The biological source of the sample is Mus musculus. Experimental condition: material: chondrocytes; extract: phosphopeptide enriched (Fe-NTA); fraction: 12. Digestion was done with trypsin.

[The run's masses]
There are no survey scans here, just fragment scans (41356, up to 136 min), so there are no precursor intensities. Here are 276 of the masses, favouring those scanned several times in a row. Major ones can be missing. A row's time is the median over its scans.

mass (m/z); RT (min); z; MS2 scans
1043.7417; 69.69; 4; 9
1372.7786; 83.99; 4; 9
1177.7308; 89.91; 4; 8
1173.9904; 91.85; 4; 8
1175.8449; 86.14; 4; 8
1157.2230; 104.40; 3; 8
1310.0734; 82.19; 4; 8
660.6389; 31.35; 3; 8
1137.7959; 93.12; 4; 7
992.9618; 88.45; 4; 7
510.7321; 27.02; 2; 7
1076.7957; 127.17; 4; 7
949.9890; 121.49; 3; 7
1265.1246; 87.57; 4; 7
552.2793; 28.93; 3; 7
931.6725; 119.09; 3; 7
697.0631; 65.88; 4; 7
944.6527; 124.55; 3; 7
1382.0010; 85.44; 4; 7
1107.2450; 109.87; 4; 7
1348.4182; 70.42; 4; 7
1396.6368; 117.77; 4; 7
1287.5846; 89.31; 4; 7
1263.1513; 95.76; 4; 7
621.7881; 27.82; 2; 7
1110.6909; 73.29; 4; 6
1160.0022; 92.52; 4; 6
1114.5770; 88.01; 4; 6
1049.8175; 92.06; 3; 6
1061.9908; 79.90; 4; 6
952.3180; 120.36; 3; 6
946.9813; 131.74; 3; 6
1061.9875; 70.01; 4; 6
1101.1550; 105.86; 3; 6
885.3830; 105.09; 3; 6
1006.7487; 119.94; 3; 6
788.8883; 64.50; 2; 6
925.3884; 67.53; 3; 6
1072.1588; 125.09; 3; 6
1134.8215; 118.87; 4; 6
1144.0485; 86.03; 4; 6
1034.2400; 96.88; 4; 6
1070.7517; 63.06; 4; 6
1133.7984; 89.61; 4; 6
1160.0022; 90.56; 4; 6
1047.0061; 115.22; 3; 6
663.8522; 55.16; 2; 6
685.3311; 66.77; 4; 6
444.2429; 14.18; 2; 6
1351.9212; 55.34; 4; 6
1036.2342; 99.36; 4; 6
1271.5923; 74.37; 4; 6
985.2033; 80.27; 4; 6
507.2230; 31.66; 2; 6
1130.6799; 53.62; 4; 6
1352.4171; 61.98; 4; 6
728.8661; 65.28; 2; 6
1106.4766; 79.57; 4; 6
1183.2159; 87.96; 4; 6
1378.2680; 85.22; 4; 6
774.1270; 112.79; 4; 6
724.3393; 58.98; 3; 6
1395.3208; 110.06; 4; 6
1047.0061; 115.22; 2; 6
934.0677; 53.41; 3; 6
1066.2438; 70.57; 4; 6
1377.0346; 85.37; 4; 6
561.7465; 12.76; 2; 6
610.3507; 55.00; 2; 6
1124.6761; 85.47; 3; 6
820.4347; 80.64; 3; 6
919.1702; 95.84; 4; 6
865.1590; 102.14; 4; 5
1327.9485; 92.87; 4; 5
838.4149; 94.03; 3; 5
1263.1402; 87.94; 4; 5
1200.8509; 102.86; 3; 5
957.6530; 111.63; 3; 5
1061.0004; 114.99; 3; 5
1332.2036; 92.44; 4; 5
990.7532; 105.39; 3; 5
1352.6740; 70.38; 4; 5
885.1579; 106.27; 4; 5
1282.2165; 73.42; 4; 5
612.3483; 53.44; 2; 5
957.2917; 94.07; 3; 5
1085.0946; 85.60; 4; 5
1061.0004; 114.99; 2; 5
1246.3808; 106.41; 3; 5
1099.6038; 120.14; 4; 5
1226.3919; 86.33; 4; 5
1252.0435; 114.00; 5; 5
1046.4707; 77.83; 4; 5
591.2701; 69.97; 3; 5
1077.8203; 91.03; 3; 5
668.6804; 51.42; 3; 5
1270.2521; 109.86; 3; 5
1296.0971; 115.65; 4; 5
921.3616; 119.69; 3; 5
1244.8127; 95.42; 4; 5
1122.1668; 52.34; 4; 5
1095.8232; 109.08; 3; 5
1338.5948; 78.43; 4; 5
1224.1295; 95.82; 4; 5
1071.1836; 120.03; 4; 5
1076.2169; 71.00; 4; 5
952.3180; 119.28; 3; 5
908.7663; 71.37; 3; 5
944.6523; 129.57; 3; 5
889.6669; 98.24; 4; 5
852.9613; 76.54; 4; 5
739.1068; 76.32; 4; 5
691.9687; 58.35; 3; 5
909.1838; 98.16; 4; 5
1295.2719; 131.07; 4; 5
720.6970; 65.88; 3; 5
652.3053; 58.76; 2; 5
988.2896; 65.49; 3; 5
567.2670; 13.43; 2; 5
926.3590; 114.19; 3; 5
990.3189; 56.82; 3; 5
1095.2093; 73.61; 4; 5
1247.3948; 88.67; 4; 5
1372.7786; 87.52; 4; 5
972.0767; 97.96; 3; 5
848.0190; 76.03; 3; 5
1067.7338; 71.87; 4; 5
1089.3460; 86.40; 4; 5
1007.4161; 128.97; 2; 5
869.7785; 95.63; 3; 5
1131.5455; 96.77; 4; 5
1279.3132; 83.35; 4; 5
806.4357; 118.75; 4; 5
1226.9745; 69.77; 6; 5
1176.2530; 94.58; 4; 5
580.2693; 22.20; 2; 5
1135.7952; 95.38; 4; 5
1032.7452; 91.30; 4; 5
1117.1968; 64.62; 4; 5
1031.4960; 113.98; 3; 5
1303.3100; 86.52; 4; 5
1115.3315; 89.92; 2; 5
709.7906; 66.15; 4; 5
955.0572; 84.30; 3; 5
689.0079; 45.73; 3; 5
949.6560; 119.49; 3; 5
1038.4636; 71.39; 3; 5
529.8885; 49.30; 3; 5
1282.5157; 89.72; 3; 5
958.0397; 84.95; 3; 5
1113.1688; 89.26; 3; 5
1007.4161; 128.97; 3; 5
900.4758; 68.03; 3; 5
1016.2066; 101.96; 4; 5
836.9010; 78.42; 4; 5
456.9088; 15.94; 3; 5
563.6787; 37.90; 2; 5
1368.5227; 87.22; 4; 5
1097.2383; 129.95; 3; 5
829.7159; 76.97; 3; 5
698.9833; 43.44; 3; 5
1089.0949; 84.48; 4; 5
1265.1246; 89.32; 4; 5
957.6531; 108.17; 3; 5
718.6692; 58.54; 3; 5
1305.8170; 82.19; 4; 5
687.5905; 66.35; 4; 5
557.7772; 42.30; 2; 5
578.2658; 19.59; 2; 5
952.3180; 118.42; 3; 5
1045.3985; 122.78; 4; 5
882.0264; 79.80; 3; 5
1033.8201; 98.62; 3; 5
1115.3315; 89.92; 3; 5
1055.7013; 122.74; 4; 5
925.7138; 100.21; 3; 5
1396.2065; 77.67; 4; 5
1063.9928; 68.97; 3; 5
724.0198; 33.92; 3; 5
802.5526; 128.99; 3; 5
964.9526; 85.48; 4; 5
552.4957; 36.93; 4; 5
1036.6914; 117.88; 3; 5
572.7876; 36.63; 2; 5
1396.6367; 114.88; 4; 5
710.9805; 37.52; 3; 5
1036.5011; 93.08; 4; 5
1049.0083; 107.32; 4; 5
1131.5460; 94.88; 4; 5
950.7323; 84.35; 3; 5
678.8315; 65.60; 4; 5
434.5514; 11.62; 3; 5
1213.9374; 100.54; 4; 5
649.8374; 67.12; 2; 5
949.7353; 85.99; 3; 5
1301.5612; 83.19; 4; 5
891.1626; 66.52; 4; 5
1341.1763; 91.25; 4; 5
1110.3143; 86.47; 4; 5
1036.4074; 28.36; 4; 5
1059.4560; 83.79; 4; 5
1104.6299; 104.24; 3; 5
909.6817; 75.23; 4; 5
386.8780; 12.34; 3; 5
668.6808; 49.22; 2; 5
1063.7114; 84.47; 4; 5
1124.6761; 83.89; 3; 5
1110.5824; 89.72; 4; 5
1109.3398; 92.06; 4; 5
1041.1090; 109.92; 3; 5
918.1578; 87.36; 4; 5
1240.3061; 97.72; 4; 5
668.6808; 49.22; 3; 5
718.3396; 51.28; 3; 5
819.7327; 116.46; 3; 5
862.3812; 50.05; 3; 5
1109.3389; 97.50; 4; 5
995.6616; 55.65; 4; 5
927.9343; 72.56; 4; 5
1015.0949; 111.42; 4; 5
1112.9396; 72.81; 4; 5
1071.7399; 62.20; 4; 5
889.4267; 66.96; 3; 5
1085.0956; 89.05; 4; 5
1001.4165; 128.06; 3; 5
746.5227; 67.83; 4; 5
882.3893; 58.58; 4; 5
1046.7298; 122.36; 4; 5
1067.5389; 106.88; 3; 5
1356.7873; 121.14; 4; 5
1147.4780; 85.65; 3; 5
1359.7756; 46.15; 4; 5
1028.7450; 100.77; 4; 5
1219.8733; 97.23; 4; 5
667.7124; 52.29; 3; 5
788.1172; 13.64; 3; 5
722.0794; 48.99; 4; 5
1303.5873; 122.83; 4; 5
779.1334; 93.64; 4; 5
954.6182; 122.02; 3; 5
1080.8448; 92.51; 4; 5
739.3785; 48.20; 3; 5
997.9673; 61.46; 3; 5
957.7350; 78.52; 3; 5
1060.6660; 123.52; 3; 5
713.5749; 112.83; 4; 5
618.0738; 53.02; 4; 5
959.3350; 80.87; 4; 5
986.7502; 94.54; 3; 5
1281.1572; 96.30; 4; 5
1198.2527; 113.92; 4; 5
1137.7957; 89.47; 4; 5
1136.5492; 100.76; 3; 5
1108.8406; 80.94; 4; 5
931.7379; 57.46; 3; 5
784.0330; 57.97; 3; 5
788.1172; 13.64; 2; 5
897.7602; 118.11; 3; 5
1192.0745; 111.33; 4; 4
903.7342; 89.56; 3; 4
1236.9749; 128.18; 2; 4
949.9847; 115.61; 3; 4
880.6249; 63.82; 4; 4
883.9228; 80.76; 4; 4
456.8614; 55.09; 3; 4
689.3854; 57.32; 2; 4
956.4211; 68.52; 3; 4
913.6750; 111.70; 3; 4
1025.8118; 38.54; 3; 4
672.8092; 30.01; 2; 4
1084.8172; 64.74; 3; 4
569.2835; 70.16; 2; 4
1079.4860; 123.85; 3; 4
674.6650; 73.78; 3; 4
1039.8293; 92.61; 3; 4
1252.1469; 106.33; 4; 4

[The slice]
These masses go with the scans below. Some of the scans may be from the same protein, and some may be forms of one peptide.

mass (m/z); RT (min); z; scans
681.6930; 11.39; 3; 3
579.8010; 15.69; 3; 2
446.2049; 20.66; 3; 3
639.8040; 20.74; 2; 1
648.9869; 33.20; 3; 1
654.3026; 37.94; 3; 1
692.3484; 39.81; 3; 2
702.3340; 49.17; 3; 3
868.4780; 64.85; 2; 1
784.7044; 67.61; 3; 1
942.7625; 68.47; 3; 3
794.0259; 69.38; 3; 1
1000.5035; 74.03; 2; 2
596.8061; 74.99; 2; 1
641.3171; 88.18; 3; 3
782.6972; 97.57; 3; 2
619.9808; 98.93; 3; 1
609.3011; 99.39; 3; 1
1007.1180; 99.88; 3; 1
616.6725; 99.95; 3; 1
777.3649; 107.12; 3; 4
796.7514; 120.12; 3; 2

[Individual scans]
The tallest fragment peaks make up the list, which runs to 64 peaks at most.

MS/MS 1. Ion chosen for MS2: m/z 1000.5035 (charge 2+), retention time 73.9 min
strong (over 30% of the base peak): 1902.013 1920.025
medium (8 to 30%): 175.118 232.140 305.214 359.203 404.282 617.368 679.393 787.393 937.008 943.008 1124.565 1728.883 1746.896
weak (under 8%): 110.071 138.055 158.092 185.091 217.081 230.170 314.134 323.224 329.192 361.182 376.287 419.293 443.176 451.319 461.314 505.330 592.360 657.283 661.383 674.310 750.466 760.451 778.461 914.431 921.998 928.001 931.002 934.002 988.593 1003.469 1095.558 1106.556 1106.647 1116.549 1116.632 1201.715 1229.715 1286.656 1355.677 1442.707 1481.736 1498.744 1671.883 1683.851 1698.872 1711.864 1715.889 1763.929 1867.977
Proposed peptide: (tmtpro)-VTSSVPLPSGGTSS(ph)PSR
Reliability: 0.65
Also possible: (tmtpro)-VTSSVPLPSGGTS(ph)SPSR 0.15; (tmtpro)-VTSSVPLPSGGT(ph)SSPSR 0.10; (tmtpro)-VTSSVPLPS(ph)GGTSSPSR 0.10
These differ only in where the modification sits.
Fragment assignments (top candidate):
  158.092 y1-NH3
  175.118 y1
  305.214 whole tag
  359.203 y3
  376.287 a1
  404.282 b1
  505.330 b2
  592.360 b3
  661.383 b4-H2O
  679.393 b4
  750.466 a5
  760.451 b5-H2O
  778.461 b5
  914.431 y10-H3PO4
  988.593 b7
  1124.565 y12-H3PO4
  1201.715 a10
  1229.715 b10
  1498.744 y16-H3PO4

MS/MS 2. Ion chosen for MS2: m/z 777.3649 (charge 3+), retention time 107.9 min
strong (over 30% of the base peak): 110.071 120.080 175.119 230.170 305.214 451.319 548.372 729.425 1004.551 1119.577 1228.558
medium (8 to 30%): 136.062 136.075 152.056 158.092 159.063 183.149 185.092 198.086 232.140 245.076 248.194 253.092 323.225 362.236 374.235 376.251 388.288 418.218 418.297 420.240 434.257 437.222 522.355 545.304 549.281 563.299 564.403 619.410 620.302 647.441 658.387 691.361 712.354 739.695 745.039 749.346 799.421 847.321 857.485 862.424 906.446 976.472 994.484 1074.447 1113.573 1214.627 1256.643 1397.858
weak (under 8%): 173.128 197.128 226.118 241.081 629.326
Proposed peptide: (tmtpro)-S(ph)MDELNHDFQALALEGR
Reliability: 0.99
Fragment assignments:
  110.071 Imm-H
  120.080 Imm-F
  158.092 y1-NH3
  175.119 y1
  232.140 y2
  245.076 int(DE)
  253.092 int(HD)
  305.214 whole tag
  420.240 y8-H2O++
  545.304 y5
  620.302 b3-H3PO4
  658.387 y6
  729.425 y7
  749.346 b4-H3PO4
  847.321 b4
  857.485 y8
  862.424 b5-H3PO4
  976.472 b6-H3PO4
  1004.551 y9
  1074.447 b6
  1119.577 y10
  1228.558 b8-H3PO4
  1256.643 y11

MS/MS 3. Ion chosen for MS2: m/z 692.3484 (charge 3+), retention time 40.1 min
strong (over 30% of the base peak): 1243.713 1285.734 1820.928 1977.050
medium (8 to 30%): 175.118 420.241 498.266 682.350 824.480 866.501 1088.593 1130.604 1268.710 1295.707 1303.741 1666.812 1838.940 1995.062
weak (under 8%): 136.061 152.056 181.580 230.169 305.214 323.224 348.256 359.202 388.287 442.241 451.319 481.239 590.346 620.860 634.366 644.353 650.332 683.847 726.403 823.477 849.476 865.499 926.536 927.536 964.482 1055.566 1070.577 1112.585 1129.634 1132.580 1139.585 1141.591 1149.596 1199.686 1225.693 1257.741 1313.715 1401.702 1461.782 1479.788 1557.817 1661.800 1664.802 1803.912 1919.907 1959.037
Proposed peptide: (tmtpro)-DTESGK(tmtpro)S(ph)PSPPER
Reliability: 0.80
Also possible: (tmtpro)-DTESGK(tmtpro)SPS(ph)PPER 0.05
These differ only in where the modification sits.
Fragment assignments (top candidate):
  175.118 y1
  305.214 whole tag
  420.241 b1
  481.239 y4-NH3
  498.266 y4
  650.332 b3
  682.350 y6
  1295.707 b7-H3PO4
  1479.788 b9-H3PO4
  1557.817 y12-H3PO4

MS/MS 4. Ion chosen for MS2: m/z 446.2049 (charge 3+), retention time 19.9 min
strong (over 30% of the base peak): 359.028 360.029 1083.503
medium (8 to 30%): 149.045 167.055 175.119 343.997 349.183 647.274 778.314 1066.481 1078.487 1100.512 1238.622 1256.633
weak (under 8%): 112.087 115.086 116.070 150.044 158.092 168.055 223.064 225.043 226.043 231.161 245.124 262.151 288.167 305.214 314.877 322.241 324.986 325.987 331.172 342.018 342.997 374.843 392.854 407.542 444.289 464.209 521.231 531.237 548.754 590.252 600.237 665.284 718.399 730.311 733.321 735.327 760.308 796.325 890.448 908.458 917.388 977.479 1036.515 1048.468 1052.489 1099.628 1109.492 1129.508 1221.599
Proposed peptide: (tmtpro)-RMGS(ph)GDSSR
Reliability: 0.99
Fragment assignments:
  112.087 Imm-R-NH3
  158.092 y1-NH3
  175.119 y1
  231.161 b1++
  245.124 y2-NH3
  262.151 y2
  288.167 b2-NH3++
  305.214 whole tag
  331.172 y3-H2O
  349.183 y3
  464.209 y4
  521.231 y5
  590.252 y6-H3PO4
  647.274 y7-H3PO4
  718.399 b4-H3PO4
  778.314 y8-H3PO4
  890.448 b6-H3PO4
  977.479 b7-H3PO4

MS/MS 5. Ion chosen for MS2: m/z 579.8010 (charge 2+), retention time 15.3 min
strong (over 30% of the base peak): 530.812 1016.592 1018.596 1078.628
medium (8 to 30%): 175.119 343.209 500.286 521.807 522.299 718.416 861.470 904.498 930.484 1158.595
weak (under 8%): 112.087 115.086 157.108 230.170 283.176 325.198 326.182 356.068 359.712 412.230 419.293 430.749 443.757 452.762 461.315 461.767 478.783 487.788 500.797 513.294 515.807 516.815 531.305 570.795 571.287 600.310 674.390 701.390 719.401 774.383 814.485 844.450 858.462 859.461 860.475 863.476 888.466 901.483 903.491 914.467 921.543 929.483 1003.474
Proposed peptide: (tmtpro)-RSTS(ph)PAR
Reliability: 0.85
Also possible: (tmtpro)-RS(ph)TSPAR 0.10
These differ only in where the modification sits.
Fragment assignments (top candidate):
  112.087 Imm-R-NH3
  157.108 y1-H2O
  175.119 y1
  325.198 y3-H2O
  326.182 y3-NH3
  343.209 y3
  359.712 b4-H3PO4++
  412.230 y4-H3PO4
  443.757 b6-H3PO4++
  461.315 b1
  530.812 parent-H3PO4++
  570.795 parent-H2O++
  571.287 parent-NH3++
  600.310 y6-H3PO4
  718.416 b4-H3PO4
  1158.595 parent

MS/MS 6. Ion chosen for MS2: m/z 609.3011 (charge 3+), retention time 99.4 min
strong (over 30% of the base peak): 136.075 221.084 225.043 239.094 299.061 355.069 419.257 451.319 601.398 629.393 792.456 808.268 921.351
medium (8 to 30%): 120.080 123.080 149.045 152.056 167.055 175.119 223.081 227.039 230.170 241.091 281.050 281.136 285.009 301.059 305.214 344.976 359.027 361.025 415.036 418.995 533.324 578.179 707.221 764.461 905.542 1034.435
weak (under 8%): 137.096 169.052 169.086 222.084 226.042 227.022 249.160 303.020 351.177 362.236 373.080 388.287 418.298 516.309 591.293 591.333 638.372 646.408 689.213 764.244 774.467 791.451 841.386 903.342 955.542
Proposed peptide: (tmtpro)-GGPIYIITEY(ph)C(cam)R
Reliability: 0.99
Fragment assignments:
  136.075 Imm-Y
  175.119 y1
  305.214 whole tag
  355.069 int(EY(ph)-H2O)
  362.236 b1
  373.080 int(EY(ph))
  419.257 b2
  516.309 b3
  578.179 y3
  601.398 a4
  629.393 b4
  689.213 y4-H2O
  707.221 y4
  764.461 a5
  792.456 b5
  808.268 y5
  903.342 y6-H2O
  905.542 b6
  921.351 y6
  1034.435 y7

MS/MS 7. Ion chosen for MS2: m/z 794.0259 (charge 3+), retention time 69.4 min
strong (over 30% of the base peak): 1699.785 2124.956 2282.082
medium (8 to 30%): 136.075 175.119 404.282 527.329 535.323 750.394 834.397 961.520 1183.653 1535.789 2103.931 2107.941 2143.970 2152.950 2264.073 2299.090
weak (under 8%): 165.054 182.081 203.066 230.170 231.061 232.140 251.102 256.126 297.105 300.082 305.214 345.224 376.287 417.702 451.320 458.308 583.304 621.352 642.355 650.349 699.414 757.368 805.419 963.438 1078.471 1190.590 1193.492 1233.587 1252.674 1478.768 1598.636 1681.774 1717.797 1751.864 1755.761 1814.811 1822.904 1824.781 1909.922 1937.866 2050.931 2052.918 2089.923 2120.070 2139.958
Proposed peptide: (tmtpro)-YDSSSTSSSDRYDS(ph)LLGR
Reliability: 0.99
Fragment assignments:
  136.075 Imm-Y
  175.119 y1
  232.140 y2
  305.214 whole tag
  345.224 y3
  458.308 y4
  527.329 y5-H3PO4
  583.304 b2
  642.355 y6-H3PO4
  757.368 b4
  805.419 y7-H3PO4
  961.520 y8-H3PO4
  1699.785 y16-H3PO4
  1755.761 b13
  1814.811 y17-H3PO4
  1824.781 b14-H3PO4
  1937.866 b15-H3PO4

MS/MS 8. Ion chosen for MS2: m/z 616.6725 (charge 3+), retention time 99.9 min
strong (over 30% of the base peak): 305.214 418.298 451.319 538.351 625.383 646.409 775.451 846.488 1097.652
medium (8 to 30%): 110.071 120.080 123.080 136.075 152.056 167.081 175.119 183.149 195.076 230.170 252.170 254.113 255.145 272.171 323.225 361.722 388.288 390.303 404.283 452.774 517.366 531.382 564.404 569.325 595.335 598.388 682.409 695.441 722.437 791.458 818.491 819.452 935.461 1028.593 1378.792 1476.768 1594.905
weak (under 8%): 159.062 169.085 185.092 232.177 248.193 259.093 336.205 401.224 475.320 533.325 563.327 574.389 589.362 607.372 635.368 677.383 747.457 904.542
Proposed peptide: (tmtpro)-LLDEALS(ph)PSSK(tmtpro)
Reliability: 0.99
Fragment assignments:
  167.081 int(PS-H2O)
  185.092 int(PS)
  305.214 whole tag
  361.722 y4++
  390.303 a1
  418.298 b1
  451.319 y1
  452.774 y6-H3PO4++
  531.382 b2
  538.351 y2
  607.372 y3-H2O
  625.383 y3
  646.409 b3
  722.437 y4
  747.457 a4
  775.451 b4
  791.458 y5-H3PO4
  818.491 a5
  846.488 b5
  904.542 y6-H3PO4
  1028.593 b7-H3PO4

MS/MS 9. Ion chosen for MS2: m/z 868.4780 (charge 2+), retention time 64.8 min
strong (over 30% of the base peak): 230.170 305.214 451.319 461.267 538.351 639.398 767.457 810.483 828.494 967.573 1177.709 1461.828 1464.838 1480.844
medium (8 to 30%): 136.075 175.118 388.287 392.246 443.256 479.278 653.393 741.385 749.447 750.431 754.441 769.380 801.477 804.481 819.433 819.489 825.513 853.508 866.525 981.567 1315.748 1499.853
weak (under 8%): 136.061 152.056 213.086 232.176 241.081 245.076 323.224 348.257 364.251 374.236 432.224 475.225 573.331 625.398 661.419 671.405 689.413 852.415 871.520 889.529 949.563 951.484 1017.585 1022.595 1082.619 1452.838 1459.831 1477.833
Proposed peptide: (tmtpro)-SS(ph)PITVQTSK(tmtpro)
Reliability: 0.99
Fragment assignments:
  305.214 whole tag
  364.251 a1
  392.246 b1
  451.319 y1
  461.267 b2-H3PO4
  538.351 y2
  639.398 y3
  671.405 b4-H3PO4
  741.385 a4
  749.447 y4-H2O
  750.431 y4-NH3
  767.457 y4
  769.380 b4
  819.489 parent-H3PO4++
  852.415 b5-H2O
  866.525 y5
  871.520 b6-H3PO4
  949.563 y6-H2O
  951.484 b6-H2O
  967.573 y6
  1177.709 y8

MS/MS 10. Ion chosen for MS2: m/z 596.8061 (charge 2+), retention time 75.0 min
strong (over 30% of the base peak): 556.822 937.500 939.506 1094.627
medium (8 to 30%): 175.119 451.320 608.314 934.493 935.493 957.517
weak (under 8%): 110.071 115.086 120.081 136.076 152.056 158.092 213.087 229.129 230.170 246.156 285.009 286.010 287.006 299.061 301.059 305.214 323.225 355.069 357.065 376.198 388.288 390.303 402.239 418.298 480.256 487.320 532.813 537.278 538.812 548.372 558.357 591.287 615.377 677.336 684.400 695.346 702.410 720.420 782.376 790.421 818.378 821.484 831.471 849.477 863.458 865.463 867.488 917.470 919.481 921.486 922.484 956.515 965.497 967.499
Proposed peptide: (tmtpro)-LS(ph)AGSFAR
Reliability: 0.99
Fragment assignments:
  120.081 Imm-F
  158.092 y1-NH3
  175.119 y1
  229.129 y2-NH3
  246.156 y2
  305.214 whole tag
  376.198 y3-NH3
  390.303 a1
  418.298 b1
  480.256 y4
  487.320 b2-H3PO4
  537.278 y5
  558.357 b3-H3PO4
  591.287 y6-NH3
  608.314 y6
  615.377 b4-H3PO4
  677.336 y7-H3PO4
  695.346 b4-H2O
  702.410 b5-H3PO4
  782.376 b5-H2O
  849.477 b6-H3PO4

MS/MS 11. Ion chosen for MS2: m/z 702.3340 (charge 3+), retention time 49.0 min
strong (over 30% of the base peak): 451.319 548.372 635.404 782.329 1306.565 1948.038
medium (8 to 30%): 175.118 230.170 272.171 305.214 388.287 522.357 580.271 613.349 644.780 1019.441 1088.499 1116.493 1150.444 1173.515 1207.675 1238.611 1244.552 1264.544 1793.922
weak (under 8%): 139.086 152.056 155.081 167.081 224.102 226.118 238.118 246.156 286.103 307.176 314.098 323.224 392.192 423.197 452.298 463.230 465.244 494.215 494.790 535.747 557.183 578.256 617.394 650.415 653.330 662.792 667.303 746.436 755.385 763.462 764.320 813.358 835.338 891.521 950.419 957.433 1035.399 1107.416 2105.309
Proposed peptide: (tmtpro)-C(cam)DSDPAS(ph)PGAQSPK(tmtpro)
Reliability: 0.99
Fragment assignments:
  155.081 int(PG)
  226.118 int(PGA)
  305.214 whole tag
  451.319 y1
  465.244 b1
  494.790 y7++
  548.372 y2
  580.271 b2
  613.349 y10-H3PO4++
  617.394 y3-H2O
  635.404 y3
  653.330 y10-H2O++
  667.303 b3
  746.436 y4-NH3
  763.462 y4
  764.320 b4-H2O
  782.329 b4
  891.521 y6
  950.419 b6
  1019.441 b7-H3PO4
  1116.493 b8-H3PO4
  1173.515 b9-H3PO4
  1244.552 b10-H3PO4

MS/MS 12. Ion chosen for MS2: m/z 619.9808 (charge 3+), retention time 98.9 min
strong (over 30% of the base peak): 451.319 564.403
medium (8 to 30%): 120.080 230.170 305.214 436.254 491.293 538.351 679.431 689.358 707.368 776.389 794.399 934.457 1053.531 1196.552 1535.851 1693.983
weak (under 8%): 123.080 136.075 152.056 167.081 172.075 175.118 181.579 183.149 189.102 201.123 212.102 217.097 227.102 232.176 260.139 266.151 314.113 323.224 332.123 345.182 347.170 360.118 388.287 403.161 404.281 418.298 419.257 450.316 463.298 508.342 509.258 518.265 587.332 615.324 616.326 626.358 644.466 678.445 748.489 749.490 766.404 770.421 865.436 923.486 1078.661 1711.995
Proposed peptide: (tmtpro)-WESSAS(ph)FDLK(tmtpro)
Reliability: 0.99
Fragment assignments:
  120.080 Imm-F
  305.214 whole tag
  451.319 y1
  463.298 a1
  491.293 b1
  564.403 y2
  679.431 y3
  689.358 b3-H2O
  707.368 b3
  766.404 a4
  776.389 b4-H2O
  794.399 b4
  865.436 b5
  934.457 b6-H3PO4
  1196.552 b8-H3PO4

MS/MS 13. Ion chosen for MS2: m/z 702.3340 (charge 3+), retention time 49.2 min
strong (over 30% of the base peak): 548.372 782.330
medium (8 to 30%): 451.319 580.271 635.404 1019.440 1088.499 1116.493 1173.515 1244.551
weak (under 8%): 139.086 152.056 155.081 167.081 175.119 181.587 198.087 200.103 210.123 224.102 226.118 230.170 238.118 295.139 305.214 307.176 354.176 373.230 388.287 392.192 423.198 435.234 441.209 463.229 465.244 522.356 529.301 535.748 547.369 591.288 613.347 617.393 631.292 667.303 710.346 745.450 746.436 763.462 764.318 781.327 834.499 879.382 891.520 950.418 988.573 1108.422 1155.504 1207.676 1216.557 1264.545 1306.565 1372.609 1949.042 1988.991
The same precursor as scan 11 and at about the same time. Shared peaks include scan 11's b3, b4, b6, y1, y2, y3, y4 and y6.
Proposed peptide: (tmtpro)-C(cam)DSDPAS(ph)PGAQSPK(tmtpro)
Reliability: 0.99
Fragment assignments:
  155.081 int(PG)
  200.103 int(AQ)
  226.118 int(PGA)
  305.214 whole tag
  354.176 int(PGAQ)
  373.230 y4-H2O++
  441.209 int(PGAQS)
  451.319 y1
  465.244 b1
  529.301 y8-H3PO4++
  548.372 y2
  580.271 b2
  613.347 y10-H3PO4++
  617.393 y3-H2O
  635.404 y3
  667.303 b3
  745.450 y4-H2O
  746.436 y4-NH3
  763.462 y4
  764.318 b4-H2O
  782.330 b4
  834.499 y5
  879.382 b5
  891.520 y6
  950.418 b6
  988.573 y7
  1019.440 b7-H3PO4
  1116.493 b8-H3PO4
  1173.515 b9-H3PO4
  1244.551 b10-H3PO4
  1372.609 b11-H3PO4

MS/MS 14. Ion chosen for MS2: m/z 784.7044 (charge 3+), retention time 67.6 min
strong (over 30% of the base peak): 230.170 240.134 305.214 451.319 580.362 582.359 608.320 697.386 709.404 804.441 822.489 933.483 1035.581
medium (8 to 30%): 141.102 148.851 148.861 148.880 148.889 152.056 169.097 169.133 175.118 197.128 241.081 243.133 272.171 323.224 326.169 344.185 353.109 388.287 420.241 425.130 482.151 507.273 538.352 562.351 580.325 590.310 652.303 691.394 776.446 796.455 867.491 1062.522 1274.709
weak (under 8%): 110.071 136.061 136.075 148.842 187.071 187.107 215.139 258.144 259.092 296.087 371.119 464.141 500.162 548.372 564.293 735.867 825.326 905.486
Proposed peptide: (tmtpro)-DSTPVEES(ph)N(deam)GELEEK(tmtpro)
Reliability: 0.90
Fragment assignments:
  169.133 int(PV-CO)
  187.071 int(GE)
  197.128 int(PV)
  215.139 int(EL-CO)
  241.081 int(EE-H2O)
  243.133 int(EL)
  259.092 int(EE)
  305.214 whole tag
  326.169 int(PVE)
  420.241 b1
  451.319 y1
  507.273 b2
  562.351 y2-H2O
  580.325 a3
  580.362 y2
  590.310 b3-H2O
  608.320 b3
  691.394 y3-H2O
  709.404 y3
  776.446 a5
  804.441 b5
  822.489 y4
  905.486 a6
  933.483 b6
  1062.522 b7

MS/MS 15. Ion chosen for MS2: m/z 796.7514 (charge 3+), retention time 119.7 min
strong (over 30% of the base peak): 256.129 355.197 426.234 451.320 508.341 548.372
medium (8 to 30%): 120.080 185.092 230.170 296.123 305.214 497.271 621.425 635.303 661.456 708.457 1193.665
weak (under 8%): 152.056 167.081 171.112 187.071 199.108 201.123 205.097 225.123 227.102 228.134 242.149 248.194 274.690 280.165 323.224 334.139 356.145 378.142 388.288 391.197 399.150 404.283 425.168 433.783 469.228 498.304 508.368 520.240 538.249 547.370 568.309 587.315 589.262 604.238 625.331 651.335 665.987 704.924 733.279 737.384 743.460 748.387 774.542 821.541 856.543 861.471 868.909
Proposed peptide: (ac)-AAAVAAAGAGEPLS(ph)PEELLPK(tmtpro)
Reliability: 0.99
Fragment assignments:
  167.081 b2-H2O
  171.112 int(AV)
  185.092 b2
  187.071 int(GE)
  199.108 int(EP-CO)
  227.102 int(EP)
  228.134 a3
  242.149 int(AAV)
  256.129 b3
  274.690 y2++
  305.214 whole tag
  355.197 b4
  356.145 int(PEE)
  378.142 int(PLS(ph))
  426.234 b5
  451.320 y1
  469.228 int(PEEL)
  497.271 b6
  548.372 y2
  568.309 b7
  604.238 int(PLS(ph)PE)
  625.331 b8
  661.456 y3
  704.924 y10-H3PO4++
  733.279 int(PLS(ph)PEE)
  774.542 y4

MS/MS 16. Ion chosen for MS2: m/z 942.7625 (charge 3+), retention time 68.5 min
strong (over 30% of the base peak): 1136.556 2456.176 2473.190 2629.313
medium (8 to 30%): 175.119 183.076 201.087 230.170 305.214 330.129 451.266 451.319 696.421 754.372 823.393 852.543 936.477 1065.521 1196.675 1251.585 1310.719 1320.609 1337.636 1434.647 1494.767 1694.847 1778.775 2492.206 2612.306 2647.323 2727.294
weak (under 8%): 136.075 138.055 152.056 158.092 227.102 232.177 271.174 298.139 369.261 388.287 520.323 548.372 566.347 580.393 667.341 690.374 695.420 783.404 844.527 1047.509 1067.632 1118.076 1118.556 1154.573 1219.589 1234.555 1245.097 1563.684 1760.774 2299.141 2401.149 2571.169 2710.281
Proposed peptide: (tmtpro)-K(tmtpro)DSQENS(ph)DAELS(ph)SSEYIR
Reliability: 0.98
Fragment assignments:
  136.075 Imm-Y
  158.092 y1-NH3
  175.119 y1
  271.174 y2-NH3
  305.214 whole tag
  369.261 b1++
  451.266 y3
  667.341 y5
  690.374 b7-H3PO4++
  754.372 y6
  783.404 b9-H3PO4++
  823.393 y7-H3PO4
  852.543 b2
  936.477 y8-H3PO4
  1065.521 y9-H3PO4
  1067.632 b4
  1136.556 y10-H3PO4
  1196.675 b5
  1251.585 y11-H3PO4
  1310.719 b6
  1494.767 b8-H3PO4
  1694.847 b10-H3PO4

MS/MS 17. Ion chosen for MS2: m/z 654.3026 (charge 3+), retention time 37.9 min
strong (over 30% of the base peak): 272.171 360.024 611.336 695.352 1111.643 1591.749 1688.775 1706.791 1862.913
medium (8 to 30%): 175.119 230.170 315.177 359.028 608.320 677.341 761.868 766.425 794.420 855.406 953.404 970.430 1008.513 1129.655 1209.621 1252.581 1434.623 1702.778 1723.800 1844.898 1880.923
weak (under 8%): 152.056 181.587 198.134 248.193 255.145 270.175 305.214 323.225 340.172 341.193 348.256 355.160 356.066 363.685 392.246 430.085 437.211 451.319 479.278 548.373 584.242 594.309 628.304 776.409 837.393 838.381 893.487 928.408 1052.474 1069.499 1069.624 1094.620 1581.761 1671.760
Proposed peptide: (tmtpro)-SSESVVDEDGGRS(ph)PR
Reliability: 0.99
Fragment assignments:
  175.119 y1
  255.145 y2-NH3
  272.171 y2
  305.214 whole tag
  341.193 y3-H3PO4
  355.160 y6++
  363.685 y7-H3PO4++
  392.246 b1
  479.278 b2
  584.242 y10++
  608.320 b3
  611.336 y6-H3PO4
  628.304 y12-H3PO4++
  677.341 b4-H2O
  695.352 b4
  761.868 b12++
  766.425 a5
  776.409 b5-H2O
  794.420 b5
  855.406 y8-H3PO4
  893.487 b6
  970.430 y9-H3PO4
  1008.513 b7
  1069.499 y10-H3PO4
  1252.581 b9
  1591.749 b13-H3PO4

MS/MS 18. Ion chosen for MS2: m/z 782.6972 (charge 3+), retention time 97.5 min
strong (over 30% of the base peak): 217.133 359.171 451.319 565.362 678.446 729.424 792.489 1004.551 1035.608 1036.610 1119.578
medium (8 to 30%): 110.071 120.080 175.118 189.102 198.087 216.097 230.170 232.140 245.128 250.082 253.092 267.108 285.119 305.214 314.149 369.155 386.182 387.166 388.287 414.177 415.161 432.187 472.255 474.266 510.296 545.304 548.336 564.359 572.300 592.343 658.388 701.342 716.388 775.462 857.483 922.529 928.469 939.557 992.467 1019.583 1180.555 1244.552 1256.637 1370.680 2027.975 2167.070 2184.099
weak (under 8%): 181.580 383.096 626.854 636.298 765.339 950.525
Relative to scan 2, this peptide measures about 16.00 Da heavier. Shared peaks include that scan's y2, y5, y6, y7, y8, y9, y10 and y11.
Proposed peptide: (tmtpro)-S(ph)M(ox)DELNHDFQALALEGR
Reliability: 0.99
Fragment assignments:
  110.071 Imm-H
  120.080 Imm-F
  175.118 y1
  232.140 y2
  305.214 whole tag
  474.266 y4
  545.304 y5
  636.298 b3-H3PO4
  658.388 y6
  729.424 y7
  765.339 b4-H3PO4
  857.483 y8
  992.467 b6-H3PO4
  1004.551 y9
  1119.578 y10
  1244.552 b8-H3PO4
  1256.637 y11
  1370.680 y12

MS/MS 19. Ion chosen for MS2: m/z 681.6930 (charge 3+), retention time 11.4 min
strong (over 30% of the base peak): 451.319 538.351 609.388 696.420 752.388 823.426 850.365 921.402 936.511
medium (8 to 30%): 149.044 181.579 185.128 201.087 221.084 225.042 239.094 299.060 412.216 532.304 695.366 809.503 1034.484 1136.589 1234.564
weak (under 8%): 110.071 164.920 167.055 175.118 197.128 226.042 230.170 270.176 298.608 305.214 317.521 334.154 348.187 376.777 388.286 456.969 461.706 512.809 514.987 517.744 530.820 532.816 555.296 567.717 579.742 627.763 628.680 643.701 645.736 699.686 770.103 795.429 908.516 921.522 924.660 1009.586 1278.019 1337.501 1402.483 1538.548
Proposed peptide: (tmtpro)-TGS(ph)YGALAEISASK(tmtpro)
Reliability: 0.75
Also possible: (tmtpro)-T(ph)GSYGALAEISASK(tmtpro) 0.25
These differ only in where the modification sits.
Fragment assignments (top candidate):
  185.128 int(AL)
  201.087 int(AE)
  305.214 whole tag
  451.319 y1
  532.304 b3-H3PO4
  538.351 y2
  609.388 y3
  695.366 b4-H3PO4
  696.420 y4
  752.388 b5-H3PO4
  809.503 y5
  823.426 b6-H3PO4
  850.365 b5
  921.402 b6
  921.522 y6-NH3
  936.511 b7-H3PO4
  1009.586 y7
  1034.484 b7
  1136.589 b9-H3PO4
  1234.564 b9

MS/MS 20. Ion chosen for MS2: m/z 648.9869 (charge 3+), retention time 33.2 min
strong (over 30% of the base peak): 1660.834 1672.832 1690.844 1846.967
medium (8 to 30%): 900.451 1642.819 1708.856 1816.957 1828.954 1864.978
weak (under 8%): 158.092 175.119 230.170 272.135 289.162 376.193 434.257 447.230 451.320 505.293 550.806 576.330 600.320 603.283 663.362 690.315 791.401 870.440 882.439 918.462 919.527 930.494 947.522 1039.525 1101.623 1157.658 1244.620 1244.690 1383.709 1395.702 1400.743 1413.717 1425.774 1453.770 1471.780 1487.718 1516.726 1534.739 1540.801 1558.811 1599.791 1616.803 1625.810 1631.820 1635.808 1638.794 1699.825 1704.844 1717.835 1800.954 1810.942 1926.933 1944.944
Proposed peptide: (tmtpro)-EAASQRPLSSS(ph)ASNR
Reliability: 0.55
Also possible: (tmtpro)-EAASQRPLSS(ph)SASNR 0.40
These differ only in where the modification sits.
Fragment assignments (top candidate):
  158.092 y1-NH3
  175.119 y1
  272.135 y2-NH3
  289.162 y2
  376.193 y3
  434.257 b1
  447.230 y4
  505.293 b2
  576.330 b3
  603.283 y6-H3PO4
  663.362 b4
  690.315 y7-H3PO4
  900.451 y9-H3PO4
  919.527 a6
  930.494 b6-NH3
  947.522 b6
  1157.658 b8
  1244.690 b9
  1400.743 b11-H3PO4
  1413.717 y14-H3PO4
  1471.780 b12-H3PO4
  1558.811 b13-H3PO4
  1944.944 parent

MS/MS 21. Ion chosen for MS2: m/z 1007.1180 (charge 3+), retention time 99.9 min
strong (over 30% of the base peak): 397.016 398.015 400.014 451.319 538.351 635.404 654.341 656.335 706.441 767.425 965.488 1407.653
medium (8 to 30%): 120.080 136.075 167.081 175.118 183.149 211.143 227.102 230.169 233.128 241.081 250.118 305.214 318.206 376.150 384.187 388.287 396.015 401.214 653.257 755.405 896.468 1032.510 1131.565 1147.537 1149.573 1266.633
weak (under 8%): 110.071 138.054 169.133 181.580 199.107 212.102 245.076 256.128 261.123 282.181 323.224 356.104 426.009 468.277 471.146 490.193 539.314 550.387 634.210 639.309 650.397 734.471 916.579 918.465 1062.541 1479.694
Proposed peptide: (tmtpro)-YADIES(ph)PSYMAPYDNYVPSAPER
Reliability: 0.95
Fragment assignments:
  136.075 Imm-Y
  175.118 y1
  256.128 int(PSA)
  305.214 whole tag
  376.150 int(PYD)
  384.187 y3-NH3
  401.214 y3
  468.277 b1
  490.193 int(PYDN)
  539.314 b2
  639.309 y6-NH3
  653.257 int(PYDNY)
  654.341 b3
  656.335 y6
  755.405 y7
  767.425 b4
  896.468 b5
  918.465 y8
  965.488 b6-H3PO4
  1032.510 y9
  1062.541 b7-H3PO4
  1147.537 y10
  1149.573 b8-H3PO4
  1407.653 y12

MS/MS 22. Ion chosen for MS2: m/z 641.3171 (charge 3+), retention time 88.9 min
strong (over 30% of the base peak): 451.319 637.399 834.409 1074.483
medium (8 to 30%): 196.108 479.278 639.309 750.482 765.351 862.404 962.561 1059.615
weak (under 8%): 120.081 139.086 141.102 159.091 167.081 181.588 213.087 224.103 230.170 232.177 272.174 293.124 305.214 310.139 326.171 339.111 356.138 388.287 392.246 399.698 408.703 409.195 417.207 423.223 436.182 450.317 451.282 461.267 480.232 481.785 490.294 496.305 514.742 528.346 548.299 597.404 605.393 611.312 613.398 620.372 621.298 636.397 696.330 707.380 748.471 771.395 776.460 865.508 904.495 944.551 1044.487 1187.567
Proposed peptide: (tmtpro)-SSC(cam)GS(ph)PPDLWK(tmtpro)
Reliability: 0.99
Fragment assignments:
  159.091 Imm-W
  213.087 int(PD)
  305.214 whole tag
  310.139 int(PPD)
  326.171 int(PDL)
  392.246 b1
  423.223 int(PPDL)
  451.282 a2
  451.319 y1
  461.267 b2-H2O
  479.278 b2
  481.785 y5++
  611.312 a3
  620.372 y2-NH3
  621.298 b3-H2O
  637.399 y2
  639.309 b3
  696.330 b4
  750.482 y3
  765.351 b5-H3PO4
  862.404 b6-H3PO4
  865.508 y4
  944.551 y5-H2O
  962.561 y5
  1059.615 y6
  1074.483 b8-H3PO4
  1187.567 b9-H3PO4

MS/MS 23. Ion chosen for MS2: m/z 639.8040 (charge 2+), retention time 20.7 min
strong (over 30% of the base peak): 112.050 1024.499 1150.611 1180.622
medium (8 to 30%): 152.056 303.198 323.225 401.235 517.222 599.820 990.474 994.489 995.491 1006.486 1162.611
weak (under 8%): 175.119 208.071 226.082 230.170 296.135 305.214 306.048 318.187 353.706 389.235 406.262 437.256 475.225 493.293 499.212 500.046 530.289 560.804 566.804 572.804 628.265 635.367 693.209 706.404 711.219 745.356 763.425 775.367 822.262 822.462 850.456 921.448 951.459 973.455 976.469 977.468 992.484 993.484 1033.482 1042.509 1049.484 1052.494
Proposed peptide: (tmtpro)-TSAAAGSS(ph)SR
Reliability: 0.45
Also possible: (tmtpro)-TSAAAGSSS(ph)R 0.40
These differ only in where the modification sits.
Fragment assignments (top candidate):
  175.119 y1
  305.214 whole tag
  406.262 b1
  475.225 y5-H3PO4
  493.293 b2
  635.367 b4
  706.404 b5
  763.425 b6
  775.367 y9-H3PO4
  822.462 a7
  850.456 b7

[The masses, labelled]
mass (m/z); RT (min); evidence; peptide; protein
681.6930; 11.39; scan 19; (tmtpro)-TGS(ph)YGALAEISASK(tmtpro) (site uncertain); Ppp1r12a
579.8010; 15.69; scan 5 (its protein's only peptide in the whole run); (tmtpro)-RSTS(ph)PAR (site uncertain); Mroh1 (rests on one peptide)
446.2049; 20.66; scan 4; (tmtpro)-RMGS(ph)GDSSR; Phf10
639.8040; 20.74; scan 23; (tmtpro)-TSAAAGSS(ph)SR (site uncertain); Hectd1
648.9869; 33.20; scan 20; (tmtpro)-EAASQRPLSSS(ph)ASNR (site uncertain); Hectd1
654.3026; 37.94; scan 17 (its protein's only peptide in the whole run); (tmtpro)-SSESVVDEDGGRS(ph)PR; Mast3 (rests on one peptide)
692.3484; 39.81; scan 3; (tmtpro)-DTESGK(tmtpro)S(ph)PSPPER (site uncertain); Champ1
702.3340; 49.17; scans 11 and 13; (tmtpro)-C(cam)DSDPAS(ph)PGAQSPK(tmtpro); Phf10
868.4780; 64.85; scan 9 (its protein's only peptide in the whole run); (tmtpro)-SS(ph)PITVQTSK(tmtpro); Ints12 (rests on one peptide)
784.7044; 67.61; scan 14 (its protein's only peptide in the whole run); (tmtpro)-DSTPVEES(ph)N(deam)GELEEK(tmtpro); Trmt6 (rests on one peptide)
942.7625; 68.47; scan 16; (tmtpro)-K(tmtpro)DSQENS(ph)DAELS(ph)SSEYIR; Champ1
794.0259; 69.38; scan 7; (tmtpro)-YDSSSTSSSDRYDS(ph)LLGR; Ppp1r12a
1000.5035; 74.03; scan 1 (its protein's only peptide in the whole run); (tmtpro)-VTSSVPLPSGGTSS(ph)PSR (site uncertain); Snx17 (rests on one peptide)
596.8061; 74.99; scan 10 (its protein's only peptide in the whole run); (tmtpro)-LS(ph)AGSFAR; Bcl2l12 (rests on one peptide)
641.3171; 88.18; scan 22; (tmtpro)-SSC(cam)GS(ph)PPDLWK(tmtpro); Champ1
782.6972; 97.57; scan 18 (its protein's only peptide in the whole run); (tmtpro)-S(ph)M(ox)DELNHDFQALALEGR; Pum1 (rests on one peptide)
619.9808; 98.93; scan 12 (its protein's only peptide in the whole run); (tmtpro)-WESSAS(ph)FDLK(tmtpro); Arhgef18 (rests on one peptide)
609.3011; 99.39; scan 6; (tmtpro)-GGPIYIITEY(ph)C(cam)R; Pdgfrb
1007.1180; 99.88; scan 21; (tmtpro)-YADIES(ph)PSYMAPYDNYVPSAPER; Pdgfrb
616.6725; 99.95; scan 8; (tmtpro)-LLDEALS(ph)PSSK(tmtpro); Champ1
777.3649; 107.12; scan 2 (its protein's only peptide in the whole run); (tmtpro)-S(ph)MDELNHDFQALALEGR; Pum1 (rests on one peptide)
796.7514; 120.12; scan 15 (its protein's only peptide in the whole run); (ac)-AAAVAAAGAGEPLS(ph)PEELLPK(tmtpro); Tomm22 (rests on one peptide)

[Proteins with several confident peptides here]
- Scans 3, 8, 16 and 22: 4 peptides of Chromosome alignment-maintaining phosphoprotein 1 (Champ1, Q8K327). These scans cover residues 102-114, 460-470, 597-607 and 611-628 of its 802 residues.
- Scans 4, 11 and 13: 2 peptides of PHD finger protein 10 (Phf10, Q9D8M7). These scans cover residues 15-28 and 46-54 of its 497 residues.
- Scans 6 and 21: 2 peptides of Platelet-derived growth factor receptor beta (Pdgfrb, P05622). These scans cover residues 673-684 and 762-784 of its 1098 residues.
- Scans 7 and 19: 2 peptides of Protein phosphatase 1 regulatory subunit 12A (Ppp1r12a, Q9DBR7). These scans cover residues 443-456 and 889-906 of its 1029 residues.
- Scans 20 and 23: 2 peptides of E3 ubiquitin-protein ligase HECTD1 (Hectd1, Q69ZR2). These scans cover residues 1377-1386 and 1506-1520 of its 2618 residues.